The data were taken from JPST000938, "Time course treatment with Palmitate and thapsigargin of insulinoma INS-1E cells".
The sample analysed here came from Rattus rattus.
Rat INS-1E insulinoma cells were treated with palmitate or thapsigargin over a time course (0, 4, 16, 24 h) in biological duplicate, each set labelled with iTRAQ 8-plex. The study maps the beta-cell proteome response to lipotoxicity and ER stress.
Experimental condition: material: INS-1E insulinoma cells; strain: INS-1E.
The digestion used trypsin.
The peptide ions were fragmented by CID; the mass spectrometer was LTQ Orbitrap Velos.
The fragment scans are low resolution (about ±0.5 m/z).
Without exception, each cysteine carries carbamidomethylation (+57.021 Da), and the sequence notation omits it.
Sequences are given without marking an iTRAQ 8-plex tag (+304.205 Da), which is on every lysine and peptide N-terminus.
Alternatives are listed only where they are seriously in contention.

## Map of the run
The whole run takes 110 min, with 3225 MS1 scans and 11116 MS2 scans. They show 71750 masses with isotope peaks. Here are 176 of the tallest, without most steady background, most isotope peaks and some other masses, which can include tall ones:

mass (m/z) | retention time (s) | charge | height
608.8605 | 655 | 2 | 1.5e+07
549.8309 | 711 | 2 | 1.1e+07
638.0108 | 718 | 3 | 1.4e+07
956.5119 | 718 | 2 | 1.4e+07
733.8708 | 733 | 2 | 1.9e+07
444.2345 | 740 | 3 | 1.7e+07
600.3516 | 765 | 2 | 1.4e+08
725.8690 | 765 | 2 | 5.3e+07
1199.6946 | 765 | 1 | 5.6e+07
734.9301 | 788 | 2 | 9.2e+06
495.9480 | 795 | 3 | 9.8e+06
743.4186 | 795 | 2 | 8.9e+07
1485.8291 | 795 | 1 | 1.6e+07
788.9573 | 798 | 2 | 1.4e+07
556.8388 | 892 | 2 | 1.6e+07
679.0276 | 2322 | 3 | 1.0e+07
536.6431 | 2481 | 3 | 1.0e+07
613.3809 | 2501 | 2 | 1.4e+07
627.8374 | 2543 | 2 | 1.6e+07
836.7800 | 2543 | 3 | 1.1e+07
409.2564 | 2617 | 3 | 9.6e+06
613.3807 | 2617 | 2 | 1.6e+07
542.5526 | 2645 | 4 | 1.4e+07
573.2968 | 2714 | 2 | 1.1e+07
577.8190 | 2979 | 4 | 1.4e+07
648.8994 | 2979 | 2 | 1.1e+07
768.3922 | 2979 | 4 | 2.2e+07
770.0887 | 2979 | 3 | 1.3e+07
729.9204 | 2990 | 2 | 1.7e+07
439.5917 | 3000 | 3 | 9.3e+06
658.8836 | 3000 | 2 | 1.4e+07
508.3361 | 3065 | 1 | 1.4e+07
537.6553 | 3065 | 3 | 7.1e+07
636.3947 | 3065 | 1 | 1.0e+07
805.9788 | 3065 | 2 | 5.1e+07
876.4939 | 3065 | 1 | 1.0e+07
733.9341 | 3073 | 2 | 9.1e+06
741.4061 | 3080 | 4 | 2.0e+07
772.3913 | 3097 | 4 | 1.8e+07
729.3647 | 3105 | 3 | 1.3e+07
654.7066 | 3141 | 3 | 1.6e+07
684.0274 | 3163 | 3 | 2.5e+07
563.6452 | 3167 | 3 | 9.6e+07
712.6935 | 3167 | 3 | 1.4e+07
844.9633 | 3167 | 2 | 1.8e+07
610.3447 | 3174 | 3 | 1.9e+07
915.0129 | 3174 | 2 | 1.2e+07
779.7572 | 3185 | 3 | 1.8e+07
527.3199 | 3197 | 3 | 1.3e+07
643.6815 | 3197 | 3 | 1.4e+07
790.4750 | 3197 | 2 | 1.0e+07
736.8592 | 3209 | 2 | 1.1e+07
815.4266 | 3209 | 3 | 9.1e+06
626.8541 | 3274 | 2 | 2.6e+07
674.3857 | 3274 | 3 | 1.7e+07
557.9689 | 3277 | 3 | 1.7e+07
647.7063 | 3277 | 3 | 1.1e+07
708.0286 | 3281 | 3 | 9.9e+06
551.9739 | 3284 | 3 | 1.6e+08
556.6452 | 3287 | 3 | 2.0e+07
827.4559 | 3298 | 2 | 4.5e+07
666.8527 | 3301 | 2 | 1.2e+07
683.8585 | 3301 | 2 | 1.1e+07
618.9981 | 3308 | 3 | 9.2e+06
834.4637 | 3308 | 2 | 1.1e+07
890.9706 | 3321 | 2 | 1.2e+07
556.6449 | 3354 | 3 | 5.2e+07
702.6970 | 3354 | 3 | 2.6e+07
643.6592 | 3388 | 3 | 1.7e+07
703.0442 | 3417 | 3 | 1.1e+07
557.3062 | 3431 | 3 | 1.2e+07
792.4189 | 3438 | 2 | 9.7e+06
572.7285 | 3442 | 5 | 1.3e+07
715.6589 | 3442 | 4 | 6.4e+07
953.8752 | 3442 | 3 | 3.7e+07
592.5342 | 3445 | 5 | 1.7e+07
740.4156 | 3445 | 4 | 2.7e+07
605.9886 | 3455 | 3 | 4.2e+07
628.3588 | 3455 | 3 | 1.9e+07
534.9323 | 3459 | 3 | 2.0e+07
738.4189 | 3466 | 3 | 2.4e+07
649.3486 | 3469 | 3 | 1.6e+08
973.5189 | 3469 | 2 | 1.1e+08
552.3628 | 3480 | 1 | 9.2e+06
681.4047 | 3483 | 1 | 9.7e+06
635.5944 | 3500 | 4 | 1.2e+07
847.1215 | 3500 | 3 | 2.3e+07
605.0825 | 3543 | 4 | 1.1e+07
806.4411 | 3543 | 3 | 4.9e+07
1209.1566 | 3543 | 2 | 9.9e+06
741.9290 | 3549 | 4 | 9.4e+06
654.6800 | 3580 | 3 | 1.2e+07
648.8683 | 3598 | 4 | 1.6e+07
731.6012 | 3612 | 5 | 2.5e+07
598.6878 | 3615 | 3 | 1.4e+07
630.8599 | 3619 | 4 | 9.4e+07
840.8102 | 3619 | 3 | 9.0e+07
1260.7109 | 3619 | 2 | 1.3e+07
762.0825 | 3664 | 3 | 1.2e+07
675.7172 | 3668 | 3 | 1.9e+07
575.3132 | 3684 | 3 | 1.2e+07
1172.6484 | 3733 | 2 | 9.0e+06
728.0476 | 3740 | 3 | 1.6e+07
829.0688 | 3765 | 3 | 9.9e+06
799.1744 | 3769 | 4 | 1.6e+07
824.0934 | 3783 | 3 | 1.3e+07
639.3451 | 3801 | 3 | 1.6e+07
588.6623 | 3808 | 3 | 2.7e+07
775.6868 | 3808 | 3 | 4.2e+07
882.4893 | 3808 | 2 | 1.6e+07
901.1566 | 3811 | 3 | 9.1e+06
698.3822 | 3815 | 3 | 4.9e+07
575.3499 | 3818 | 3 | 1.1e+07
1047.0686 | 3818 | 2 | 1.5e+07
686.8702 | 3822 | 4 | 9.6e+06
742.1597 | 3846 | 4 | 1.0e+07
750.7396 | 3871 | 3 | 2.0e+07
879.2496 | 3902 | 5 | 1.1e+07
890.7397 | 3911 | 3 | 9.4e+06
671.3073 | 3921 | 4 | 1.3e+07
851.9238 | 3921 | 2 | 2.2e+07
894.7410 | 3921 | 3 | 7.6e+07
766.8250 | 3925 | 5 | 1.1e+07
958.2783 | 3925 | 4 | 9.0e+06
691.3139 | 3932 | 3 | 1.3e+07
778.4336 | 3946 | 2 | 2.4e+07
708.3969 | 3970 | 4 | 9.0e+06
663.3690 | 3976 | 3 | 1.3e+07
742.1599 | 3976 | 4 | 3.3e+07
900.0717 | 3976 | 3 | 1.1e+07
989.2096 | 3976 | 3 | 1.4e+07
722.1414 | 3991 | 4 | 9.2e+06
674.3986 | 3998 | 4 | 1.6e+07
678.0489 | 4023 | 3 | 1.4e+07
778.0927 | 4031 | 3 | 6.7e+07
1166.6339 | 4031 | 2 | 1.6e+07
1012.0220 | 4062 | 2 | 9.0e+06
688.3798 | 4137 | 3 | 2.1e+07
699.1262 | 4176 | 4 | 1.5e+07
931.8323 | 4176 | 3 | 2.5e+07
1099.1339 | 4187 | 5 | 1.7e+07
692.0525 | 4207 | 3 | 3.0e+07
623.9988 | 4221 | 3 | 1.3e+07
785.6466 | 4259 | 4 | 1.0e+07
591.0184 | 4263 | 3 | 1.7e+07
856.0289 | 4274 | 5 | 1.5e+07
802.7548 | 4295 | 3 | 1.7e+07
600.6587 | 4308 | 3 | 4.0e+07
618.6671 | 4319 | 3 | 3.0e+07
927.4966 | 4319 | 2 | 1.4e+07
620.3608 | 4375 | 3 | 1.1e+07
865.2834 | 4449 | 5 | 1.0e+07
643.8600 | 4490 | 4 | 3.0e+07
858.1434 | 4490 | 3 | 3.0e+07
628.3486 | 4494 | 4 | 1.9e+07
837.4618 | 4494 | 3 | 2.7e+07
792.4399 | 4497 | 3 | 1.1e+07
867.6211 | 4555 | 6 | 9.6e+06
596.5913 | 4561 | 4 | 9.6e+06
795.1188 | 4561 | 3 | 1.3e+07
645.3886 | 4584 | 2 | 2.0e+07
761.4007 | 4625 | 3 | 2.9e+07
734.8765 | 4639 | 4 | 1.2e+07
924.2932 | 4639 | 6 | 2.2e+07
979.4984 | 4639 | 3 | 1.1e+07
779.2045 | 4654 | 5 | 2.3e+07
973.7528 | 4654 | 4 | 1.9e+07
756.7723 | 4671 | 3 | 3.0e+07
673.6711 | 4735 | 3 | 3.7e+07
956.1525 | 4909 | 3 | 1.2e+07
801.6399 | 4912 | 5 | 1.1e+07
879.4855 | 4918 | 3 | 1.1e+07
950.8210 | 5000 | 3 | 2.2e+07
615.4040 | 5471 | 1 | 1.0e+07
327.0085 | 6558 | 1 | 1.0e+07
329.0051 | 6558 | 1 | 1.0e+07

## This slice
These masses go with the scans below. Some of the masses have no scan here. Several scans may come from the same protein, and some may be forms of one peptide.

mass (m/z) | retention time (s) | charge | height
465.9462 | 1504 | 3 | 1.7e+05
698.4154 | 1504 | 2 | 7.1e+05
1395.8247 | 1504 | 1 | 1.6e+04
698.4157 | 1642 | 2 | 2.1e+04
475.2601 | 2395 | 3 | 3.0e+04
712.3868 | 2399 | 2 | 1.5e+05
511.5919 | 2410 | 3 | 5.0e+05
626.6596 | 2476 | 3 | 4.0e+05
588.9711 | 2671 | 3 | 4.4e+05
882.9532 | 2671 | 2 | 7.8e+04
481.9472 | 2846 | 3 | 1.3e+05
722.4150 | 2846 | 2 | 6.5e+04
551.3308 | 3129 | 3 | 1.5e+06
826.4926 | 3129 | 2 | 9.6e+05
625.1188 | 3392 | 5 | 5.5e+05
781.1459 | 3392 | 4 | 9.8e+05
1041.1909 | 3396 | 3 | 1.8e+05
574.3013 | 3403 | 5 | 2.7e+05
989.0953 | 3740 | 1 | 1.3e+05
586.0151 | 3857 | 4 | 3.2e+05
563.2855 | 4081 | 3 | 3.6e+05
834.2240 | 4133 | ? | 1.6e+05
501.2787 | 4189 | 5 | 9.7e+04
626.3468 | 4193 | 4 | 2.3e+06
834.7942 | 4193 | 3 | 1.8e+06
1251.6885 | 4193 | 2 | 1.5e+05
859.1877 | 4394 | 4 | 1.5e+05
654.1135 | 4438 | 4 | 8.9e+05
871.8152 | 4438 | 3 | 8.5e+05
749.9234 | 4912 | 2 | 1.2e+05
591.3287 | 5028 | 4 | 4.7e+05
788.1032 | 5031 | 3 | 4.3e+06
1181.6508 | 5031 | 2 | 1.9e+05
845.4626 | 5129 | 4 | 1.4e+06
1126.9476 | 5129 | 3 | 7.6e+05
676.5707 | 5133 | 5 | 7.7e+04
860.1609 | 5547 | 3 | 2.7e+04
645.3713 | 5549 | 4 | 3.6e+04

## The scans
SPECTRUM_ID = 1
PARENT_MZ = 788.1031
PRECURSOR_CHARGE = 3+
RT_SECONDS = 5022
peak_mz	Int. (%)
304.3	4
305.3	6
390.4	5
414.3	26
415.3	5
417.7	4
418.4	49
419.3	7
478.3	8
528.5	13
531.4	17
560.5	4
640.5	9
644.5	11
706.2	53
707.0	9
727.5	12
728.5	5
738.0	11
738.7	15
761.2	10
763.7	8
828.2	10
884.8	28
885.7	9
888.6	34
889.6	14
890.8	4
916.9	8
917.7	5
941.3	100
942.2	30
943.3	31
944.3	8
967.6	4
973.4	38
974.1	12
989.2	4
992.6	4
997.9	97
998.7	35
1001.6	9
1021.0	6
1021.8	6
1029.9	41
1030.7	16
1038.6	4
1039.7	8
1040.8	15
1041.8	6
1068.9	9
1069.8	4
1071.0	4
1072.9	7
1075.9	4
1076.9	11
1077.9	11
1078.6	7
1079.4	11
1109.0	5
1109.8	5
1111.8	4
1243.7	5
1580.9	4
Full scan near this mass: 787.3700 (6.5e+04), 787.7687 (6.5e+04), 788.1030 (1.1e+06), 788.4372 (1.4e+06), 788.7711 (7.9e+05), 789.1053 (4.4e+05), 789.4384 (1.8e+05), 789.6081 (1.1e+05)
Putative peptide: IIIEDLLEATRSPEVGM[+15.9949]R, probability 0.99
Ions assigned: y4+ 478.3; y10++ 560.5; y13++ +LLE 738.0; y16++ +IED 916.9; y17++ +I 973.4; b1+ +I 418.4; b2+ +I 531.4; b3+ +I 644.5; b5+ +ED 888.6; b6+ +L 1001.6; b8+ +LE 1243.7; b14++ 943.3; b15++ +V 992.6; b16++ +G 1021.0; y2-NH3+ 305.3; a1+ 390.4; b1+ isotope 419.3; b5+ isotope 889.6

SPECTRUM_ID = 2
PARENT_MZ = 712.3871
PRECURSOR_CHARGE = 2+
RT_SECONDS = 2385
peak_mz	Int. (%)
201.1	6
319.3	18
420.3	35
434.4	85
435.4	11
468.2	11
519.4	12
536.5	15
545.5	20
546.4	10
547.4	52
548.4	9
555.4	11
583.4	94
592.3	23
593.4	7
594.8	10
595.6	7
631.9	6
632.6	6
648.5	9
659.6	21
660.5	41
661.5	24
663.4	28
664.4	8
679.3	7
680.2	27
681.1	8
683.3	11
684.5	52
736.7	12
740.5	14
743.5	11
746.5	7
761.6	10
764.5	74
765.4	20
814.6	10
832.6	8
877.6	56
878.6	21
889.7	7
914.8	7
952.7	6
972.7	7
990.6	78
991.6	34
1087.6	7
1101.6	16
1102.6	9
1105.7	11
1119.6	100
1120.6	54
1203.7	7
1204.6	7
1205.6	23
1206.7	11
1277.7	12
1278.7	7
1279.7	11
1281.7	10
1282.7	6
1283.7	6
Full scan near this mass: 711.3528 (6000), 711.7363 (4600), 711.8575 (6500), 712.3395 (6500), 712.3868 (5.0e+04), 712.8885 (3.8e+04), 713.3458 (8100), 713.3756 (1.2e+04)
Putative peptide: ELLTAGSEGSR, probability 0.99
Ions assigned: y3+ +GSR 319.3; y6+ +GSE 592.3; y7+ +A 663.4; y8+ +T 764.5; y9+ +L 877.6; y10+ +L 990.6; b1+ +E 434.4; b2+ +L 547.4; b3+ +L 660.5; b4+ +T 761.6; b5+ +A 832.6; b6+ +G 889.7; b8+ +SE 1105.7; y8-H2O+ 746.5; y10-H2O+ 972.7; b4-H2O+ 743.5; b5-H2O+ 814.6; b8-H2O+ 1087.6; a2+ 519.4; a3+ 632.6; b1+ isotope 435.4; b2+ isotope 548.4; y6+ isotope 593.4; y7+ isotope 664.4; y8+ isotope 765.4; y9+ isotope 878.6; y10+ isotope 991.6

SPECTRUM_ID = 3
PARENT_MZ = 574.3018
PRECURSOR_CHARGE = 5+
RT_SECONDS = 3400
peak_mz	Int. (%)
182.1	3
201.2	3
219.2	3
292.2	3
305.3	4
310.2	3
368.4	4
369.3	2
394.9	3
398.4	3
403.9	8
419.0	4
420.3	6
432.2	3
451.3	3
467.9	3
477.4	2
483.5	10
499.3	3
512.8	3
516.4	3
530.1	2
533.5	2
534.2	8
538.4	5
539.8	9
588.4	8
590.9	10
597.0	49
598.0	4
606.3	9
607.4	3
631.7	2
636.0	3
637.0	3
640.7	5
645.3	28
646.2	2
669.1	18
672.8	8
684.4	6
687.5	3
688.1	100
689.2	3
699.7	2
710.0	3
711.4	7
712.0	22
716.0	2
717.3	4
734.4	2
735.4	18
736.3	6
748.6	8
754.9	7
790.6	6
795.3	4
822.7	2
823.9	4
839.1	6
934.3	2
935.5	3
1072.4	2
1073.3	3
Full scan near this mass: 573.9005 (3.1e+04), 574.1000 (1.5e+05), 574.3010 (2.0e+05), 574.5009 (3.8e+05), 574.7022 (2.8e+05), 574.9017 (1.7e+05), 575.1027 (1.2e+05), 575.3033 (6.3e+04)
Putative peptide: DGEEAGAYDGPRTADGIVSHLK isolated at M+1, probability 0.99
Ions assigned: y1+ +K 451.3; y14+++ 590.9; y15+++ +Y 645.3; y16+++ +A 669.1; y17+++ +G 688.1; b1+ +D 420.3; b2+ +G 477.4; b3+ +E 606.3; b4+ +E 735.4; b5++ +A 403.9; y19-H2O+++ 748.6; b4-H2O+ 717.3; b3+ isotope 607.4; b4+ isotope 736.3

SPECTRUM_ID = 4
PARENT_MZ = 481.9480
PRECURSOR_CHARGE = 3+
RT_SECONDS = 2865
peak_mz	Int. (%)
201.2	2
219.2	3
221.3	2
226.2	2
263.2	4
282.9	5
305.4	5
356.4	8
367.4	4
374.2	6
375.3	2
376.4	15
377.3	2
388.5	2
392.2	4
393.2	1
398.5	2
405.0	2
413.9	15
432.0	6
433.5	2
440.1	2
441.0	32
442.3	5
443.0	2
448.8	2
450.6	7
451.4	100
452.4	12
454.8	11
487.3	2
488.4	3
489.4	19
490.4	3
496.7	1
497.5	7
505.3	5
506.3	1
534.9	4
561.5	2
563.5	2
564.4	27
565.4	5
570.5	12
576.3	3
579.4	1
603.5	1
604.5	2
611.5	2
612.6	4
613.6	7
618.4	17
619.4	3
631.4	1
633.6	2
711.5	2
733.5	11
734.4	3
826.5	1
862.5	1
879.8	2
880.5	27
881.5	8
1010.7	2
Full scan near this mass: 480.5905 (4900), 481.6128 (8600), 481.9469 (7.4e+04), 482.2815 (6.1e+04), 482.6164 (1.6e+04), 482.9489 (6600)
Putative peptide: ALEDM[+15.9949]LK, probability 0.99
Ions assigned: y1+ +K 451.4; y2+ +L 564.4; y2++ 282.9; y3++ +M[+15.9949] 356.4; y4+ +D 826.5; y4++ 413.9; y6++ +LE 534.9; b1+ +A 376.4; b2+ +L 489.4; b3+ +E 618.4; b4+ +D 733.5; b4++ 367.4; b5+ +M[+15.9949] 880.5; b5++ 441.0; b6++ +L 497.5; b5-H2O++ 432.0; b6-H2O++ 488.4; b1+ isotope 377.3; y1+ isotope 452.4; b2+ isotope 490.4; y2+ isotope 565.4; b3+ isotope 619.4; b4+ isotope 734.4; b5+ isotope 881.5

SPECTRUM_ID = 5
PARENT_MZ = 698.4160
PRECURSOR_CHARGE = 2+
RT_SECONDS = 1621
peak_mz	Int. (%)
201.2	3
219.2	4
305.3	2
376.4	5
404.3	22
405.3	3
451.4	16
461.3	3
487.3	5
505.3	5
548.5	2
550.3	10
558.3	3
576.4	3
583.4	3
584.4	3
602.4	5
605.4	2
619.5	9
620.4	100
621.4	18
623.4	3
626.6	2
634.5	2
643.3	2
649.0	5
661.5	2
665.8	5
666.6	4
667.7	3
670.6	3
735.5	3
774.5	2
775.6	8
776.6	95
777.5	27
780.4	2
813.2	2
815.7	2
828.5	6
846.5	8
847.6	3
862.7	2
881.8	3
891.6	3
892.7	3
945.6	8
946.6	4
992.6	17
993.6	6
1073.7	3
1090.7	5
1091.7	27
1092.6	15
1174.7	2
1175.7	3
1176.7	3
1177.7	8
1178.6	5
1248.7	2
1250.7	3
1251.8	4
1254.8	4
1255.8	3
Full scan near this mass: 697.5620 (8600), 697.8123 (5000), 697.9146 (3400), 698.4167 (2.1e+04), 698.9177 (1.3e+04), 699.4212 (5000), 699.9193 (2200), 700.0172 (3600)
Putative peptide: VTDPEVK, probability 0.95
Ions assigned: y1+ +K 451.4; y2+ +V 550.3; y4+ +PE 776.6; y5+ +D 891.6; y6+ +T 992.6; b1+ +V 404.3; b2+ +T 505.3; b3+ +D 620.4; b5+ +PE 846.5; b6+ +V 945.6; y3-H2O+ 661.5; b2-H2O+ 487.3; b3-H2O+ 602.4; b5-H2O+ 828.5; a1+ 376.4; b1+ isotope 405.3; b3+ isotope 621.4; y4+ isotope 777.5; b5+ isotope 847.6; b6+ isotope 946.6; y6+ isotope 993.6

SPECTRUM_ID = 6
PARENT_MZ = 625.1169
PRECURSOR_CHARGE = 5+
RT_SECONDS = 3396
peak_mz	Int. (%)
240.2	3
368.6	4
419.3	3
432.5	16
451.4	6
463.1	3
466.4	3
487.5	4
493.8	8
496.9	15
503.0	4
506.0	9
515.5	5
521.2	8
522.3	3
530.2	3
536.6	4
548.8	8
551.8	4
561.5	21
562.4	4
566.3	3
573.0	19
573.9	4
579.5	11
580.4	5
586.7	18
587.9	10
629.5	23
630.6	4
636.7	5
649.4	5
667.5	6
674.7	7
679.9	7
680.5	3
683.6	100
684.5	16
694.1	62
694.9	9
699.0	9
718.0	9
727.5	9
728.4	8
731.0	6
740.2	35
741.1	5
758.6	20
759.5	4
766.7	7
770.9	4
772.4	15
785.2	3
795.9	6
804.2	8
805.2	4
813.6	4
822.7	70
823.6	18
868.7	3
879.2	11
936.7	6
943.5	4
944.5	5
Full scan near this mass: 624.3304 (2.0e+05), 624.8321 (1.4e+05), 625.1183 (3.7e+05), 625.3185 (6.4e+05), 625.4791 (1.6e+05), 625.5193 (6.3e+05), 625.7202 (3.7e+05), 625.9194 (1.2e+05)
Putative peptide: M[+15.9949]QAHIQDLEEQLDEEEGARQK, probability 0.99
Ions assigned: y5++ 432.5; y6++ +E 496.9; y9++ +DEE 683.6; y10++ +L 740.2; y11++ +Q 804.2; y12++ +E 868.7; b7++ 573.0; b8++ +L 629.5; b9++ +E 694.1; b10++ +E 758.6; b11++ +Q 822.7; b12++ +L 879.2; y7++ or y2-H2O+ 561.5; y2+ or y12+++ 579.5

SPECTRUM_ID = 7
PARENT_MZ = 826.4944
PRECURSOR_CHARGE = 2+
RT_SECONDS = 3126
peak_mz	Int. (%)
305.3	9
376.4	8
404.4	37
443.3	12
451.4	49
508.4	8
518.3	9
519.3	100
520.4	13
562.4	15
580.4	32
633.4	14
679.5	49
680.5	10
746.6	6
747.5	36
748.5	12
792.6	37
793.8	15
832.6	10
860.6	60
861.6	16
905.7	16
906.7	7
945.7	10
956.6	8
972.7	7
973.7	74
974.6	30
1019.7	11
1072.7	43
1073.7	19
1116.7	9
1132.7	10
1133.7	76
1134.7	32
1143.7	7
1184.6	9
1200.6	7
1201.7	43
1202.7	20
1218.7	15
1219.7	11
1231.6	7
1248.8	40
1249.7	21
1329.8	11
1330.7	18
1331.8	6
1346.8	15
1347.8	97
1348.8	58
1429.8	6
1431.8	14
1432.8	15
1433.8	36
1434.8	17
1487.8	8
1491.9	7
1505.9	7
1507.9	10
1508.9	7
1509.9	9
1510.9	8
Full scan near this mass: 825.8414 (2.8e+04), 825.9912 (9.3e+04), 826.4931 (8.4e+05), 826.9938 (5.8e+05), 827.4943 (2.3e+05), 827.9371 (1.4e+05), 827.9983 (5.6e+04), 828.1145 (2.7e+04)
Putative peptide: VDNNLIVEK, probability 0.99
Ions assigned: y1+ +K 451.4; y2+ +E 580.4; y3+ +V 679.5; y4+ +I 792.6; y5+ +L 905.7; y6+ +N 1019.7; y7+ +N 1133.7; y8+ +D 1248.8; b1+ +V 404.4; b2+ +D 519.3; b3+ +N 633.4; b4+ +N 747.5; b5+ +L 860.6; b6+ +I 973.7; b7+ +V 1072.7; b8+ +E 1201.7; y2-H2O+ 562.4; y7-NH3+ 1116.7; y8-NH3+ 1231.6; b6-NH3+ 956.6; b8-NH3+ 1184.6; a1+ 376.4; a5+ 832.6; b2+ isotope 520.4; y3+ isotope 680.5; b4+ isotope 748.5; y4+ isotope 793.8; b5+ isotope 861.6; y5+ isotope 906.7; b6+ isotope 974.6; b7+ isotope 1073.7; y7+ isotope 1134.7; b8+ isotope 1202.7; y8+ isotope 1249.7

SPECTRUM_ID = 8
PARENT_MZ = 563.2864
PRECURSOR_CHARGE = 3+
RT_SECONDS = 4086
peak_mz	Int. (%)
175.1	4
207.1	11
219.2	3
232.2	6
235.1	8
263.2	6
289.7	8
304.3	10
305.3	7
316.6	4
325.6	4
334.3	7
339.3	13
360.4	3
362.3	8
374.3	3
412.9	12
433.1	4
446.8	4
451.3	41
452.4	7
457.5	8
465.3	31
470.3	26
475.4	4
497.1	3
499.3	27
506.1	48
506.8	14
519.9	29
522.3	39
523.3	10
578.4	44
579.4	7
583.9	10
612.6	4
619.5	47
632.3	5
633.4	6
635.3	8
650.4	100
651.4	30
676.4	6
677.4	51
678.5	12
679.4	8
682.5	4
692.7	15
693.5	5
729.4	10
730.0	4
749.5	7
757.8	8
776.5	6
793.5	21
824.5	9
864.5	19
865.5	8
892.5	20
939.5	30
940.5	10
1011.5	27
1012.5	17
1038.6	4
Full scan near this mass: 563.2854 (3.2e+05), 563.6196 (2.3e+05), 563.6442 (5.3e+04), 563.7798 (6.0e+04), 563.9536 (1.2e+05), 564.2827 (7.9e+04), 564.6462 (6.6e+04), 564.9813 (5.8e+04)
Putative peptide: CLVM[+15.9949]DVQAFER, probability 0.99
Ions assigned: y1+ +R 175.1; y2+ +E 304.3; y3+ +F 451.3; y4+ +A 522.3; y5+ +Q 650.4; y6+ +V 749.5; y7+ +D 864.5; y8+ +M[+15.9949] 1011.5; y8++ 506.1; y10++ +LV 612.6; b1+ +C 465.3; b2+ +L 578.4; b3+ +V 677.4; b3++ 339.3; b4+ +M[+15.9949] 824.5; b4++ 412.9; b5+ +D 939.5; b5++ 470.3; b6+ +V 1038.6; b6++ 519.9; b7++ +Q 583.9; b8++ +A 619.5; b10++ +FE 757.8; y5-H2O+ 632.3; y5-NH3+ 633.4; y3+ isotope 452.4; y4+ isotope 523.3; b2+ isotope 579.4; y5+ isotope 651.4; b3+ isotope 678.5; y7+ isotope 865.5; b5+ isotope 940.5; y8+ isotope 1012.5

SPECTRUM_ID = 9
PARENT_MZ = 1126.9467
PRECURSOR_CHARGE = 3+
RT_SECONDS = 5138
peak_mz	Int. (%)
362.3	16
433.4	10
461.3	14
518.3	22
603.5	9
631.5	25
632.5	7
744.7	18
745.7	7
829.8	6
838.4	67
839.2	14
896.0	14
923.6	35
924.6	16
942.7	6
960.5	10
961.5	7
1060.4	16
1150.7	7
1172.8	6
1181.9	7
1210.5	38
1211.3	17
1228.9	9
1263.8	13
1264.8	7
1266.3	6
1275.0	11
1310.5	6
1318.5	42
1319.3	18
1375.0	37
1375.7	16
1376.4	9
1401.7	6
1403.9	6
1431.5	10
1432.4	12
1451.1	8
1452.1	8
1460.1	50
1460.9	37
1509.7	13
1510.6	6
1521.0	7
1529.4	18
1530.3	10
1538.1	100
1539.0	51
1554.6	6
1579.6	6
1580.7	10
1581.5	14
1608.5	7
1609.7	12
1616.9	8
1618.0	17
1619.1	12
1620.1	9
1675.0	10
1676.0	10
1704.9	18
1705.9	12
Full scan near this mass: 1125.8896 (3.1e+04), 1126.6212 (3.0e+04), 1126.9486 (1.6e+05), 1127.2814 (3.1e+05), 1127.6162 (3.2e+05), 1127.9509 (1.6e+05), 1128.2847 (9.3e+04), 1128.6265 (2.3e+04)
Putative peptide: GVGIISEGNETVEDIAARLNIPVNQVNPR, probability 0.99
Ions assigned: y8+ 923.6; y10+ +NI 1150.7; y11+ +L 1263.8; y15+ 1675.0; y15++ 838.4; y16++ +D 896.0; y19++ +TVE 1060.4; y21++ +NE 1181.9; y22++ +G 1210.5; y23++ +E 1275.0; y24++ +S 1318.5; y25++ +I 1375.0; y26++ +I 1431.5; y27++ +G 1460.1; y28++ +V 1509.7; b1+ +G 362.3; b2+ +V 461.3; b3+ +G 518.3; b4+ +I 631.5; b14+ 1704.9; b21++ 1228.9; b27++ 1554.6; y27-H2O++ 1451.1; b7-H2O+ 942.7; a2+ 433.4; a4+ 603.5; b7+ or y17++ 960.5; y8+ isotope 924.6; y11+ isotope 1264.8; y15+ isotope 1676.0; b14+ isotope 1705.9

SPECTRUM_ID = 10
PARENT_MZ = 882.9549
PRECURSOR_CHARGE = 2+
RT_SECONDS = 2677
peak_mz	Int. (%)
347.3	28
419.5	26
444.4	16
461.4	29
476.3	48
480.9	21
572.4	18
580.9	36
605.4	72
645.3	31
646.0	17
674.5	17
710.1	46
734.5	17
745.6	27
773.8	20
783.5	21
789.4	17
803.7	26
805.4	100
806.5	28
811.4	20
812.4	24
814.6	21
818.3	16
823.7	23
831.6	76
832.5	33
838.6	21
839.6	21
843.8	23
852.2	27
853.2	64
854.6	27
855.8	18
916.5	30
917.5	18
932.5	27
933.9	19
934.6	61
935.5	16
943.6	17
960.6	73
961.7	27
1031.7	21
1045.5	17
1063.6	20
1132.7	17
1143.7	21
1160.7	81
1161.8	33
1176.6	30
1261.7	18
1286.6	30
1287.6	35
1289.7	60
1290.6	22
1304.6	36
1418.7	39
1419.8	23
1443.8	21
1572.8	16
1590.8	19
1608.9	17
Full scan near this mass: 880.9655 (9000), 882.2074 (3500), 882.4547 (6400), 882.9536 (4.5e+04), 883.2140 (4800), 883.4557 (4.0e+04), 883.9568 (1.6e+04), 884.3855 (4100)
Putative peptide: RQLEEAEEEATR, probability 0.99
Ions assigned: y3+ +ATR 347.3; y4+ +E 476.3; y5+ +E 605.4; y6+ +E 734.5; y7+ +A 805.4; y8+ +E 934.6; y9+ +E 1063.6; y10+ +L 1176.6; y11+ +Q 1304.6; b1+ +R 461.4; b4+ +QLE 831.6; b5+ +E 960.6; b6+ +A 1031.7; b7+ +E 1160.7; b7++ 580.9; b8+ +E 1289.7; b8++ 645.3; b9+ +E 1418.7; b9++ 710.1; b10++ +A 745.6; b11+ +T 1590.8; y9-H2O+ 1045.5; y11-H2O+ 1286.6; y11-NH3+ 1287.6; b2-NH3+ 572.4; b4-NH3+ 814.6; b5-NH3+ 943.6; b7-NH3+ 1143.7; b11-H2O+ 1572.8; a3+ 674.5; a7+ 1132.7; y7+ isotope 806.5; b4+ isotope 832.5; y8+ isotope 935.5; b5+ isotope 961.7; b7+ isotope 1161.8; b8+ isotope 1290.6; b9+ isotope 1419.8

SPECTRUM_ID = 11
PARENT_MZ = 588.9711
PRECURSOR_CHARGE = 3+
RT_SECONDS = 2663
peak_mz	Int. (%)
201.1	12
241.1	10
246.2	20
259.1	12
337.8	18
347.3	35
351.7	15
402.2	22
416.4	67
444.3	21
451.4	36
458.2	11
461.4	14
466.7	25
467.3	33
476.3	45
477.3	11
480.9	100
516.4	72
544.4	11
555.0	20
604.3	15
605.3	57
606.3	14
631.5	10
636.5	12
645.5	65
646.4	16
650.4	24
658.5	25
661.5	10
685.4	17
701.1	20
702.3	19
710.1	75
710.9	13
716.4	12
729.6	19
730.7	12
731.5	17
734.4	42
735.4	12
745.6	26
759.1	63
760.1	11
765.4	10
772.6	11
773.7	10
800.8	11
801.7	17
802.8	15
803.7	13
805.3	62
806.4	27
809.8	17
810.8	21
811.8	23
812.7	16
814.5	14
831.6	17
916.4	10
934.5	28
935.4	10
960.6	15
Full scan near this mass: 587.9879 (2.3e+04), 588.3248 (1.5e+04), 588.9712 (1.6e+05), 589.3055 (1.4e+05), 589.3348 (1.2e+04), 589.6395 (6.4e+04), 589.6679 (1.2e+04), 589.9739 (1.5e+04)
The same neutral mass as scan 10, at another charge and at about the same time. Recurring here: scan 10's b9++, b10++, y3+, y4+, y5+, y6+, y7+ and y8+.
Putative peptide: RQLEEAEEEATR, probability 0.99
Ions assigned: y3+ +ATR 347.3; y4+ +E 476.3; y5+ +E 605.3; y6+ +E 734.4; y7+ +A 805.3; y8+ +E 934.5; b1+ +R 461.4; b4+ +QLE 831.6; b4++ 416.4; b5+ +E 960.6; b5++ 480.9; b6++ +A 516.4; b8++ +EE 645.5; b9++ +E 710.1; b10++ +A 745.6; y2-NH3+ 259.1; y4-H2O+ 458.2; b3-NH3+ 685.4; b4-NH3+ 814.5; b9-H2O++ 701.1; y4+ isotope 477.3; y5+ isotope 606.3; y6+ isotope 735.4; y7+ isotope 806.4; y8+ isotope 935.4

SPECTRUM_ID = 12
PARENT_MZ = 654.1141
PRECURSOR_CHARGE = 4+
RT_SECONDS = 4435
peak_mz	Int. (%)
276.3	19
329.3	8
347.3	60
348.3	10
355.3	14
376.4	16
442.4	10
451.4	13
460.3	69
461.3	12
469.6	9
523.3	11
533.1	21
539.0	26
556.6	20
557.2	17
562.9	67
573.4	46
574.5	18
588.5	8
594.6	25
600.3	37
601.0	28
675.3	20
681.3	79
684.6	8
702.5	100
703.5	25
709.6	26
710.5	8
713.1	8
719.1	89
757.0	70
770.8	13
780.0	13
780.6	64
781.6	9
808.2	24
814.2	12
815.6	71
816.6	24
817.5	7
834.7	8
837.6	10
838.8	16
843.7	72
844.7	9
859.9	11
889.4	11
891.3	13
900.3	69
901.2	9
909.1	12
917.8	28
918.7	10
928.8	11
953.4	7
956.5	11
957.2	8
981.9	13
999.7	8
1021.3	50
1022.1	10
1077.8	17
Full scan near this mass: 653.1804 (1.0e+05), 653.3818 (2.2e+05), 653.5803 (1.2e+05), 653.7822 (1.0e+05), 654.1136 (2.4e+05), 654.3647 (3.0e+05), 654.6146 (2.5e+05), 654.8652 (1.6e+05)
Putative peptide: AM[+15.9949]EGAGTDEKALIEILATR, probability 0.99
Ions assigned: y2+ +TR 276.3; y3+ +A 347.3; y4+ +L 460.3; y5+ +I 573.4; y6+ +E 702.5; y7+ +I 815.6; y8+ +L 928.8; y9+ +A 999.7; y12++ +DEK 838.8; y13++ +T 889.4; y14++ +G 917.8; y15++ +A 953.4; y16++ +G 981.9; b1+ +A 376.4; b2+ +M[+15.9949] 523.3; b4+ +EG 709.6; b6+ +AG 837.6; b10++ 808.2; b11++ +A 843.7; b12++ +L 900.3; b14++ +IE 1021.3; b15++ +I 1077.8; y4-H2O+ 442.4; b11-H2O++ 834.7; y4+ isotope 461.3; y5+ isotope 574.5; y6+ isotope 703.5; b4+ isotope 710.5; y7+ isotope 816.6

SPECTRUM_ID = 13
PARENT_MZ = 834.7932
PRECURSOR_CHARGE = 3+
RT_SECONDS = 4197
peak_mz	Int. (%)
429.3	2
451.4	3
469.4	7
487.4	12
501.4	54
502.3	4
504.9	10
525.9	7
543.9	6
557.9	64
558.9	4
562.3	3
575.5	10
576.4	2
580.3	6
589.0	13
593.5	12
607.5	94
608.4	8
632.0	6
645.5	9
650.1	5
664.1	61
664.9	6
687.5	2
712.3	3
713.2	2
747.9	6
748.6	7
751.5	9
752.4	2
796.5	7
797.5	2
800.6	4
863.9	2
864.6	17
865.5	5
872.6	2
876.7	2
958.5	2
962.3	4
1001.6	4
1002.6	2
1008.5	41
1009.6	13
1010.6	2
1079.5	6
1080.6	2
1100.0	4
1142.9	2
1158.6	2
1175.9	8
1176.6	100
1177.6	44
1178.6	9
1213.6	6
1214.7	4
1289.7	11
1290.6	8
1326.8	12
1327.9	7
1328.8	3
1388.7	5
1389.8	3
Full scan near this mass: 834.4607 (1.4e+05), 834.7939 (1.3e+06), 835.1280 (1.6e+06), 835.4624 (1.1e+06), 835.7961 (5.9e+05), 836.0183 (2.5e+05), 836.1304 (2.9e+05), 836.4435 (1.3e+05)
Putative peptide: GLM[+15.9949]ELHLVLPAPDTDEK, probability 0.99
Ions assigned: y1+ +K 451.4; y2+ +E 580.3; y6+ 1008.5; y6++ 504.9; y7+ +A 1079.5; y8+ +P 1176.6; y8++ 589.0; y9+ +L 1289.7; y9++ 645.5; y10+ +V 1388.7; y13++ +LHL 876.7; b5+ 864.6; b6+ +H 1001.6; b6++ 501.4; b7++ +L 557.9; b8+ +V 1213.6; b8++ 607.5; b9+ +L 1326.8; b9++ 664.1; b10++ +P 712.3; b11++ +A 747.9; b4+ or y11++ 751.5; b5+ isotope 865.5; b6+ isotope 1002.6; y6+ isotope 1009.6; y7+ isotope 1080.6; y8+ isotope 1177.6; b8+ isotope 1214.7; y9+ isotope 1290.6; b9+ isotope 1327.9; y10+ isotope 1389.8

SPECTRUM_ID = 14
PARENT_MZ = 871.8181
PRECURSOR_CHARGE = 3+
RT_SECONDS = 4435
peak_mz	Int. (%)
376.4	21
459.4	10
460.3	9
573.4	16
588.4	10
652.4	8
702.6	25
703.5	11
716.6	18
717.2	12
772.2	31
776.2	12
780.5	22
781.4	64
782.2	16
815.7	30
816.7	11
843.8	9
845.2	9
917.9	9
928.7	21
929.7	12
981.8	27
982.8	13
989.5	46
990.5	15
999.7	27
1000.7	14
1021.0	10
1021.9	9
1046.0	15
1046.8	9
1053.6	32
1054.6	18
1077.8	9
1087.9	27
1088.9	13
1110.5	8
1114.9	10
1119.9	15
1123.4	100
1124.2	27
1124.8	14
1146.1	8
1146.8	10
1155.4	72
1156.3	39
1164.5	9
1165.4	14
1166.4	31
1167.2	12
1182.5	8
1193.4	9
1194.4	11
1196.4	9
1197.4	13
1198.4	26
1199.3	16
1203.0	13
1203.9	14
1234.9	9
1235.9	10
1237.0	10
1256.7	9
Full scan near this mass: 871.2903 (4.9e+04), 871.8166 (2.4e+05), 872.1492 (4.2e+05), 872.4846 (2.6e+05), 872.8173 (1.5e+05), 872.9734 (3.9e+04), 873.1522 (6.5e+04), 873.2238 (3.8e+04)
The same neutral mass as scan 12, in a different charge state and at about the same time. The peaks in common include that scan's b15++, y5+, y6+, y7+, y8+, y9+, y14++ and y16++.
Putative peptide: AM[+15.9949]EGAGTDEKALIEILATR, probability 0.99
Ions assigned: y5+ 573.4; y6+ +E 702.6; y7+ +I 815.7; y8+ +L 928.7; y9+ +A 999.7; y10++ +K 716.6; y11++ +E 781.4; y14++ +GTD 917.9; y16++ +GA 981.8; y18++ +M[+15.9949]E 1119.9; b1+ +A 376.4; b3+ +M[+15.9949]E 652.4; b5+ +GA 780.5; b8+ +GTD 1053.6; b9+ +E 1182.5; b11++ +KA 843.8; b15++ 1077.8; y11-H2O++ 772.2; y18-H2O++ 1110.5; y6+ isotope 703.5; y7+ isotope 816.7; y8+ isotope 929.7; y9+ isotope 1000.7; b8+ isotope 1054.6

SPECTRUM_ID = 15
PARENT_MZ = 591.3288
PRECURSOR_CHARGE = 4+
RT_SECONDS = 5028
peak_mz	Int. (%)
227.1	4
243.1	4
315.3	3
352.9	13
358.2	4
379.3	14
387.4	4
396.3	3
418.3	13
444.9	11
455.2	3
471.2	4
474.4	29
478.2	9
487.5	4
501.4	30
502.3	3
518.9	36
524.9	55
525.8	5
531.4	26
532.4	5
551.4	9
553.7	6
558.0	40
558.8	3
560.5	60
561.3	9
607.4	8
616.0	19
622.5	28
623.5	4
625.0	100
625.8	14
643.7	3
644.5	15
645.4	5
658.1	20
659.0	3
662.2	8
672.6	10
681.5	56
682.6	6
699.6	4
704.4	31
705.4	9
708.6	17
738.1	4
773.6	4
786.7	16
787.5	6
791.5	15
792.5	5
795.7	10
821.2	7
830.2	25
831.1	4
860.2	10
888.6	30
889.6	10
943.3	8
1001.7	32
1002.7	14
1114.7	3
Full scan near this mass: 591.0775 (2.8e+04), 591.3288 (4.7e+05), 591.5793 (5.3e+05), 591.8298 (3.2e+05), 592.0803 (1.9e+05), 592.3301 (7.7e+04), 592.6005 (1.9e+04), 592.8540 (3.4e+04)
The same neutral mass as scan 1, at another charge and at about the same time. The peaks in common include that scan's b2+, b3+, b5+, b6+, b14++, y4+, y10++ and y13++.
Putative peptide: IIIEDLLEATRSPEVGM[+15.9949]R, probability 0.99
Ions assigned: y3+ +GM[+15.9949]R 379.3; y4+ +V 478.2; y5+ +E 607.4; y6+ +P 704.4; y6++ 352.9; y7+ +S 791.5; y7++ 396.3; y8++ +R 474.4; y9++ +T 524.9; y10++ +A 560.5; y11++ +E 625.0; y12++ +L 681.5; y13++ +L 738.1; y14++ +D 795.7; y15++ +E 860.2; b1+ +I 418.3; b2+ +I 531.4; b3+ +I 644.5; b4+ +E 773.6; b5+ +D 888.6; b5++ 444.9; b6+ +L 1001.7; b6++ 501.4; b7+ +L 1114.7; b7++ 558.0; b8++ +E 622.5; b9++ +A 658.1; b10++ +T 708.6; b11++ +R 786.7; b12++ +S 830.2; b14++ +PE 943.3; y10-H2O++ 551.4; y11-H2O++ 616.0; y12-H2O++ 672.6; b10-H2O++ 699.6; b2+ isotope 532.4; b3+ isotope 645.4; y6+ isotope 705.4; y7+ isotope 792.5; b5+ isotope 889.6; b6+ isotope 1002.7

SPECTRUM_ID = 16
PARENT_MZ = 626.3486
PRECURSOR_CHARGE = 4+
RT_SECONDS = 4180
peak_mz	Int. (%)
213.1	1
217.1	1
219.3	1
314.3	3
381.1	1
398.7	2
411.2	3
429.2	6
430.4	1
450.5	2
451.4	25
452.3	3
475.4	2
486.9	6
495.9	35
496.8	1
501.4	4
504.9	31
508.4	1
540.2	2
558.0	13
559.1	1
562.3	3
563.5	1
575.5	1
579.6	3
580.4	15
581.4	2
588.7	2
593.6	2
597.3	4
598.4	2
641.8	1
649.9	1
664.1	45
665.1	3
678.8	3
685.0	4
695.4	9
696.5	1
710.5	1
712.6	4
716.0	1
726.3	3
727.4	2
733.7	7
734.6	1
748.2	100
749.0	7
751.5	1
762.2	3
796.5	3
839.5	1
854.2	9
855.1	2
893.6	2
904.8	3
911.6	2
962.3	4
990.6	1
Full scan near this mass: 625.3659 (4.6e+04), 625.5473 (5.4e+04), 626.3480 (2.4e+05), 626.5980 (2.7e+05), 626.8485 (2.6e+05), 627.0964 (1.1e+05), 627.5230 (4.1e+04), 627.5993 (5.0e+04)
The same neutral mass as scan 13, at another charge and at about the same time. Recurring here: that scan's b7++, b9++, b10++, b11++, y1+, y2+, y6++ and y8++.
Putative peptide: GLM[+15.9949]ELHLVLPAPDTDEK, probability 0.99
Ions assigned: y1+ +K 451.4; y2+ +E 580.4; y3+ +D 695.4; y6++ +PDT 504.9; y8++ +PA 588.7; b6++ 501.4; b7++ +L 558.0; b9++ +VL 664.1; b10++ +P 712.6; b11++ +A 748.2; b13++ +PD 854.2; b14++ +T 904.8; b15++ +D 962.3; y2-H2O+ 562.3; y1+ isotope 452.3; y2-H2O+ isotope 563.5; y2+ isotope 581.4; y3+ isotope 696.5

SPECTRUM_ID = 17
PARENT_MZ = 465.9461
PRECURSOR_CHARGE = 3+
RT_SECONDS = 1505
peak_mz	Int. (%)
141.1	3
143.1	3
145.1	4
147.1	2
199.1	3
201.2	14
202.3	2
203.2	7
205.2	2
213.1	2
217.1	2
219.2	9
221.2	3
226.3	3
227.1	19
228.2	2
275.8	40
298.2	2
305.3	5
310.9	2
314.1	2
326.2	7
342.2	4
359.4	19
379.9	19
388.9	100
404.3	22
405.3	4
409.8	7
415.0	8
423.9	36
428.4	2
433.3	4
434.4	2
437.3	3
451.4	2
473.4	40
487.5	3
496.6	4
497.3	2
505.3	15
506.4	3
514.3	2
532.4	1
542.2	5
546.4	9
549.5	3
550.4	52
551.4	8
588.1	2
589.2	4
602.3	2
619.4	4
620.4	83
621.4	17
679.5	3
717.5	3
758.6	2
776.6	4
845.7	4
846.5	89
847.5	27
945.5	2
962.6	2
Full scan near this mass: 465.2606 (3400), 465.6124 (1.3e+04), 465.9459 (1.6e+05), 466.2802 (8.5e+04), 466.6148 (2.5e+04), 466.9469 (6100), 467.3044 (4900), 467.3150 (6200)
Same neutral mass as scan 5, in a different charge state, but 2 min earlier. Shared peaks include scan 5's b1+, b2+, b3+, b5+, b6+, y1+, y2+ and y4+.
Putative peptide: VTDPEVK, probability 0.99
Ions assigned: y1+ +K 451.4; y1++ 226.3; y2+ +V 550.4; y2++ 275.8; y3+ +E 679.5; y4+ +P 776.6; y4++ 388.9; b1+ +V 404.3; b2+ +T 505.3; b3+ +D 620.4; b4+ +P 717.5; b4++ 359.4; b5+ +E 846.5; b5++ 423.9; b6+ +V 945.5; b6++ 473.4; y1-H2O+ 433.3; y4-H2O++ 379.9; b3-H2O+ 602.3; b1+ isotope 405.3; b2+ isotope 506.4; y2+ isotope 551.4; b3+ isotope 621.4; b5+ isotope 847.5

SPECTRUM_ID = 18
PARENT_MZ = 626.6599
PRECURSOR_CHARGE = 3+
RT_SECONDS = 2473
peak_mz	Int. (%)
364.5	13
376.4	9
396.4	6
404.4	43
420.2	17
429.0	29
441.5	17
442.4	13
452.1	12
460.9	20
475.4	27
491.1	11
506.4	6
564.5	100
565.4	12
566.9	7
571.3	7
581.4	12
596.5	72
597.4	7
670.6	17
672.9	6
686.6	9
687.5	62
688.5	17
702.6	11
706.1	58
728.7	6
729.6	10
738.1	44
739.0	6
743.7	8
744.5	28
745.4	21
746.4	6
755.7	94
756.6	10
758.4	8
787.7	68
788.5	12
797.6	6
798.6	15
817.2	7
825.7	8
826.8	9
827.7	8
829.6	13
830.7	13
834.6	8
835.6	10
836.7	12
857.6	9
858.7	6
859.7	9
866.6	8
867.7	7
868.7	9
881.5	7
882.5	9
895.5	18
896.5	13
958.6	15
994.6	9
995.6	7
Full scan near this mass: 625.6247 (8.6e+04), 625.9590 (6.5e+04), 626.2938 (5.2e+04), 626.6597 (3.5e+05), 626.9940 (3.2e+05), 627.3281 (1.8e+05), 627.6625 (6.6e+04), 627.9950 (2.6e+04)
Putative peptide: VAPDAAEERELM[+15.9949]AR, probability 0.99
Ions assigned: y4+ 506.4; y6++ +RE 396.4; y7++ +E 460.9; y10++ +AAE 596.5; y12++ +PD 702.6; y13++ +A 738.1; b1+ +V 404.4; b2+ +A 475.4; b4+ +PD 687.5; b5+ +A 758.4; b6+ +A 829.6; b7+ +E 958.6; b11++ 743.7; b12++ +M[+15.9949] 817.2; a1+ 376.4; b4+ isotope 688.5

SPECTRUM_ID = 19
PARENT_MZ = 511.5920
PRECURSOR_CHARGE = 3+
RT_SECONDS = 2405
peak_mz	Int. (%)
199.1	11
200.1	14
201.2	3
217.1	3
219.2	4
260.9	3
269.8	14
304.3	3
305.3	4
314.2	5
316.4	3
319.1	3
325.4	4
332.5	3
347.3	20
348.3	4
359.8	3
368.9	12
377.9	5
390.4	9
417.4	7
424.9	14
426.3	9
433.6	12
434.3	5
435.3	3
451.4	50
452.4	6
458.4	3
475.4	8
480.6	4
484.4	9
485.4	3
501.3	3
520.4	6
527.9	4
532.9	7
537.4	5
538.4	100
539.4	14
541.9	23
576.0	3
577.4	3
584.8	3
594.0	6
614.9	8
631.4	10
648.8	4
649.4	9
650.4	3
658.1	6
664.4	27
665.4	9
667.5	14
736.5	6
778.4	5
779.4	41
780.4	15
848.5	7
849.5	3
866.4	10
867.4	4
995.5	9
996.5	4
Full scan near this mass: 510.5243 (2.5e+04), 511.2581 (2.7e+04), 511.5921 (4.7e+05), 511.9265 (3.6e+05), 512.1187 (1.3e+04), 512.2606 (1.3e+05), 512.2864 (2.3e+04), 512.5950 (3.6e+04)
Putative peptide: no reliable match

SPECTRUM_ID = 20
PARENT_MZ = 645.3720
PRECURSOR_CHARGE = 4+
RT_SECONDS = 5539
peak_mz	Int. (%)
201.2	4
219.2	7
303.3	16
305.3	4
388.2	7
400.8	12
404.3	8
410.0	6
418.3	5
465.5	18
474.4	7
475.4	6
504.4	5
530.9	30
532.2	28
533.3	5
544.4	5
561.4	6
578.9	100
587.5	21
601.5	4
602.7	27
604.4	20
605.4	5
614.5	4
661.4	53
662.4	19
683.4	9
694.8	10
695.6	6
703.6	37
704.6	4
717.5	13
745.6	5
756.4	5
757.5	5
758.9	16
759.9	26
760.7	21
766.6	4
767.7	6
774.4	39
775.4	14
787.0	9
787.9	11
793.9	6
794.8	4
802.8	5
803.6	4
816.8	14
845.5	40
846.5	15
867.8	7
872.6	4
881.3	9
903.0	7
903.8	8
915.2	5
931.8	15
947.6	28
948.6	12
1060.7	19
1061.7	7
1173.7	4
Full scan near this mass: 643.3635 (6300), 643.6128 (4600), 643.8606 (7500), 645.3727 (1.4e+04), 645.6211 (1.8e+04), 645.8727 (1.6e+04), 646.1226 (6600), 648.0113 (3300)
Putative peptide: VAEITELIQKALENDQR, probability 0.99
Ions assigned: y2+ +QR 303.3; y3+ +D 418.3; y4+ +N 532.2; y5+ +E 661.4; y6+ +L 774.4; y7+ +A 845.5; y9++ +QK 703.6; y10++ +I 759.9; y11++ +L 816.8; y12++ +E 881.3; y13++ +T 931.8; b1+ +V 404.3; b2+ +A 475.4; b3+ +E 604.4; b4+ +I 717.5; b6+ +TE 947.6; b7+ +L 1060.7; b7++ 530.9; b8+ +I 1173.7; b8++ 587.5; b11++ +QKA 903.0; y6-H2O+ 756.4; y4+ isotope 533.3; b3+ isotope 605.4; y5+ isotope 662.4; y6+ isotope 775.4; y7+ isotope 846.5; b6+ isotope 948.6; b7+ isotope 1061.7

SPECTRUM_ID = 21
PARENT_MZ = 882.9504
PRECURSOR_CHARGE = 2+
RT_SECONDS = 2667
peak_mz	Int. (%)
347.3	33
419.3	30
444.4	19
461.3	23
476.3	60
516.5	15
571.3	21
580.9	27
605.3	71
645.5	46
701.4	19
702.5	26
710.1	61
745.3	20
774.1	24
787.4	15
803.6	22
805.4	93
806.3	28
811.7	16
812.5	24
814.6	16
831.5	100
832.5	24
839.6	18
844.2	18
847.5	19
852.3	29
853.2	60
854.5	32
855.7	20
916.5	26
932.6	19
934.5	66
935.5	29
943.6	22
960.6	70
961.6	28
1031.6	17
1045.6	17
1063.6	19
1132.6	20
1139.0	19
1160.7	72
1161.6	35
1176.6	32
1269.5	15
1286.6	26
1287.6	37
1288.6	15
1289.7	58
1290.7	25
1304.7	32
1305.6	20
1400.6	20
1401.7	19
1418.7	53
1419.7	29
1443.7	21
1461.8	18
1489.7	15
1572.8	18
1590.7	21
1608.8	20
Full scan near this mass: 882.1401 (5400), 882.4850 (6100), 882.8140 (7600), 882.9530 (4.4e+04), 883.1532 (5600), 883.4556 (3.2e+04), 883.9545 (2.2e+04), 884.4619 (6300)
The same neutral mass as scan 11, at another charge and at about the same time. Recurring here: scan 11's b6++, b8++, b9++, y3+, y4+, y5+, y7+ and y8+.
Putative peptide: RQLEEAEEEATR, probability 0.99
Ions assigned: y3+ +ATR 347.3; y4+ +E 476.3; y5+ +E 605.3; y7+ +AE 805.4; y8+ +E 934.5; y9+ +E 1063.6; y10+ +L 1176.6; y11+ +Q 1304.7; b1+ +R 461.3; b3+ +QL 702.5; b4+ +E 831.5; b5+ +E 960.6; b6+ +A 1031.6; b6++ 516.5; b7+ +E 1160.7; b7++ 580.9; b8+ +E 1289.7; b8++ 645.5; b9+ +E 1418.7; b9++ 710.1; b10+ +A 1489.7; b11+ +T 1590.7; y11-H2O+ 1286.6; y11-NH3+ 1287.6; b2-H2O+ 571.3; b4-NH3+ 814.6; b5-NH3+ 943.6; b11-H2O+ 1572.8; a4+ 803.6; a5+ 932.6; a7+ 1132.6; a10+ 1461.8; y7+ isotope 806.3; b4+ isotope 832.5; y8+ isotope 935.5; b5+ isotope 961.6; b7+ isotope 1161.6; y11-NH3+ isotope 1288.6; b8+ isotope 1290.7; y11+ isotope 1305.6; b9+ isotope 1419.7

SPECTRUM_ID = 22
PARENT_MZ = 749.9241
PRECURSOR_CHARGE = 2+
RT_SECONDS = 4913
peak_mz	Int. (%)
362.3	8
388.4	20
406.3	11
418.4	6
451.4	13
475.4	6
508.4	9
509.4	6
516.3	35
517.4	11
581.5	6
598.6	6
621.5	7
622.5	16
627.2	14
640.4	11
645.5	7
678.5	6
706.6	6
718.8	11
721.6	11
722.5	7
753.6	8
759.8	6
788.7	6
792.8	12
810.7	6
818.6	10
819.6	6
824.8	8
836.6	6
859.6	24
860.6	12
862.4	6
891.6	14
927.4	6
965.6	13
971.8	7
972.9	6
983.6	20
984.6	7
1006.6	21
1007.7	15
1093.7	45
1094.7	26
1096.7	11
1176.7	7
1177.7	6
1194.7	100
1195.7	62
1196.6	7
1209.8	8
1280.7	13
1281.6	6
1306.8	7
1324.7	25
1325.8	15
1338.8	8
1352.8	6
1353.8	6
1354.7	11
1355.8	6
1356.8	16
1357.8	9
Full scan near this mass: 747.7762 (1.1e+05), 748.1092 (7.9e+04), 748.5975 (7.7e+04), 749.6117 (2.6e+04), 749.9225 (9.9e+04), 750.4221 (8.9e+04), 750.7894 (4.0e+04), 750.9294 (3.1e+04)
Putative peptide: TSFLTELIDR, probability 0.99
Ions assigned: y4+ 516.3; y5+ +E 645.5; y7+ +LT 859.6; y8+ +F 1006.6; y9+ +S 1093.7; b1+ +T 406.3; b3+ +SF 640.4; b4+ +L 753.6; b6+ +TE 983.6; b7+ +L 1096.7; b8+ +I 1209.8; b9+ +D 1324.7; b2-H2O+ 475.4; b3-H2O+ 622.5; b5-H2O+ 836.6; b6-H2O+ 965.6; b9-H2O+ 1306.8; y4+ isotope 517.4; y7+ isotope 860.6; b6+ isotope 984.6; y8+ isotope 1007.7; y9+ isotope 1094.7; b9+ isotope 1325.8

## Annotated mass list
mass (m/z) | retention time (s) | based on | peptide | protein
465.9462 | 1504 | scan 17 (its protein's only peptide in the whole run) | VTDPEVK | a variant or close relative of Wnk1 (rests on one peptide)
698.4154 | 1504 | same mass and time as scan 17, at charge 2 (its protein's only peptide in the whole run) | VTDPEVK | a variant or close relative of Wnk1 (rests on one peptide)
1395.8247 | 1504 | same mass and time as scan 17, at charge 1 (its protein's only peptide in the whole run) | VTDPEVK | a variant or close relative of Wnk1 (rests on one peptide)
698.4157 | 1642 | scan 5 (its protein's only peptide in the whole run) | VTDPEVK | a variant or close relative of Wnk1 (rests on one peptide)
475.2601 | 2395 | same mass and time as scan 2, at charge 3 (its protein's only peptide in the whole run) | ELLTAGSEGSR | Nopchap1 (rests on one peptide)
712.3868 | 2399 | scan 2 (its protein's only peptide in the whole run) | ELLTAGSEGSR | Nopchap1 (rests on one peptide)
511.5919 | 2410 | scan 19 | not assigned | -
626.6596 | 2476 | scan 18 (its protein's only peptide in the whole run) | VAPDAAEERELM[+15.9949]AR | Nop9 (rests on one peptide)
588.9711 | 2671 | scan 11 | RQLEEAEEEATR | Myh10
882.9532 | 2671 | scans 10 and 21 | RQLEEAEEEATR | Myh10
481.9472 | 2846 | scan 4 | ALEDM[+15.9949]LK | Akap9
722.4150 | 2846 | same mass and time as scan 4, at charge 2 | ALEDM[+15.9949]LK | Akap9
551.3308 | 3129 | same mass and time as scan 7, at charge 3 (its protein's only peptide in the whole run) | VDNNLIVEK | Cdk13 (rests on one peptide)
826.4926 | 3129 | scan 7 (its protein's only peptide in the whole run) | VDNNLIVEK | Cdk13 (rests on one peptide)
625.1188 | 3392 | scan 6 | M[+15.9949]QAHIQDLEEQLDEEEGARQK | Myh10
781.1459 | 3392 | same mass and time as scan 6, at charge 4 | M[+15.9949]QAHIQDLEEQLDEEEGARQK | Myh10
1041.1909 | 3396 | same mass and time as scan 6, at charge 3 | M[+15.9949]QAHIQDLEEQLDEEEGARQK | Myh10
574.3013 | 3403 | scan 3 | DGEEAGAYDGPRTADGIVSHLK isolated at M+1 | Pdia3
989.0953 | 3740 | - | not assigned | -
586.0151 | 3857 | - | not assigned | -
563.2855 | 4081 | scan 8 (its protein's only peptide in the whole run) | CLVM[+15.9949]DVQAFER | Prkar2a (rests on one peptide)
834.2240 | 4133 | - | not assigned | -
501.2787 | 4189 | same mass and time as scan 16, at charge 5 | GLM[+15.9949]ELHLVLPAPDTDEK | Gcn1
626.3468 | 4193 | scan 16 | GLM[+15.9949]ELHLVLPAPDTDEK | Gcn1
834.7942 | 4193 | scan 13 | GLM[+15.9949]ELHLVLPAPDTDEK | Gcn1
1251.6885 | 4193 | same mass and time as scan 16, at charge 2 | GLM[+15.9949]ELHLVLPAPDTDEK | Gcn1
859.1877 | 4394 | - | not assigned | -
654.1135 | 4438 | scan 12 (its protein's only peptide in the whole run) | AM[+15.9949]EGAGTDEKALIEILATR | Anxa6 (rests on one peptide)
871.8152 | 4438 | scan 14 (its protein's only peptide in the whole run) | AM[+15.9949]EGAGTDEKALIEILATR | Anxa6 (rests on one peptide)
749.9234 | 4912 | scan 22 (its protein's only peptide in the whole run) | TSFLTELIDR | Stk25 (rests on one peptide)
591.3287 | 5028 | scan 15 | IIIEDLLEATRSPEVGM[+15.9949]R | Gcn1
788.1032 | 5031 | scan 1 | IIIEDLLEATRSPEVGM[+15.9949]R | Gcn1
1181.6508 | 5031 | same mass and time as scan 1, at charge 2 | IIIEDLLEATRSPEVGM[+15.9949]R | Gcn1
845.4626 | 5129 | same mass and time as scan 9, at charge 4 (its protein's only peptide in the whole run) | GVGIISEGNETVEDIAARLNIPVNQVNPR | Atp1a1 (rests on one peptide)
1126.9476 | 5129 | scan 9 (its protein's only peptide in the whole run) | GVGIISEGNETVEDIAARLNIPVNQVNPR | Atp1a1 (rests on one peptide)
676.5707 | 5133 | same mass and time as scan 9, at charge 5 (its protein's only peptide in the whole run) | GVGIISEGNETVEDIAARLNIPVNQVNPR | Atp1a1 (rests on one peptide)
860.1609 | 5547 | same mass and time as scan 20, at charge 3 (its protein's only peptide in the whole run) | VAEITELIQKALENDQR | Exosc9 (rests on one peptide)
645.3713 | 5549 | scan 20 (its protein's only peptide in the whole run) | VAEITELIQKALENDQR | Exosc9 (rests on one peptide)

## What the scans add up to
- Scans 1, 13, 15 and 16: 2 peptides of Stalled ribosome sensor GCN1 (Gcn1, F1LRI5, Rattus norvegicus). These scans cover residues 1105-1121 and 2151-2168 of its 2671 residues.
- Scans 6, 10, 11 and 21: 2 peptides of Myosin-10 (Myh10, Q9JLT0, Rattus norvegicus). These scans cover residues 948-968 and 1884-1895 of its 1976 residues.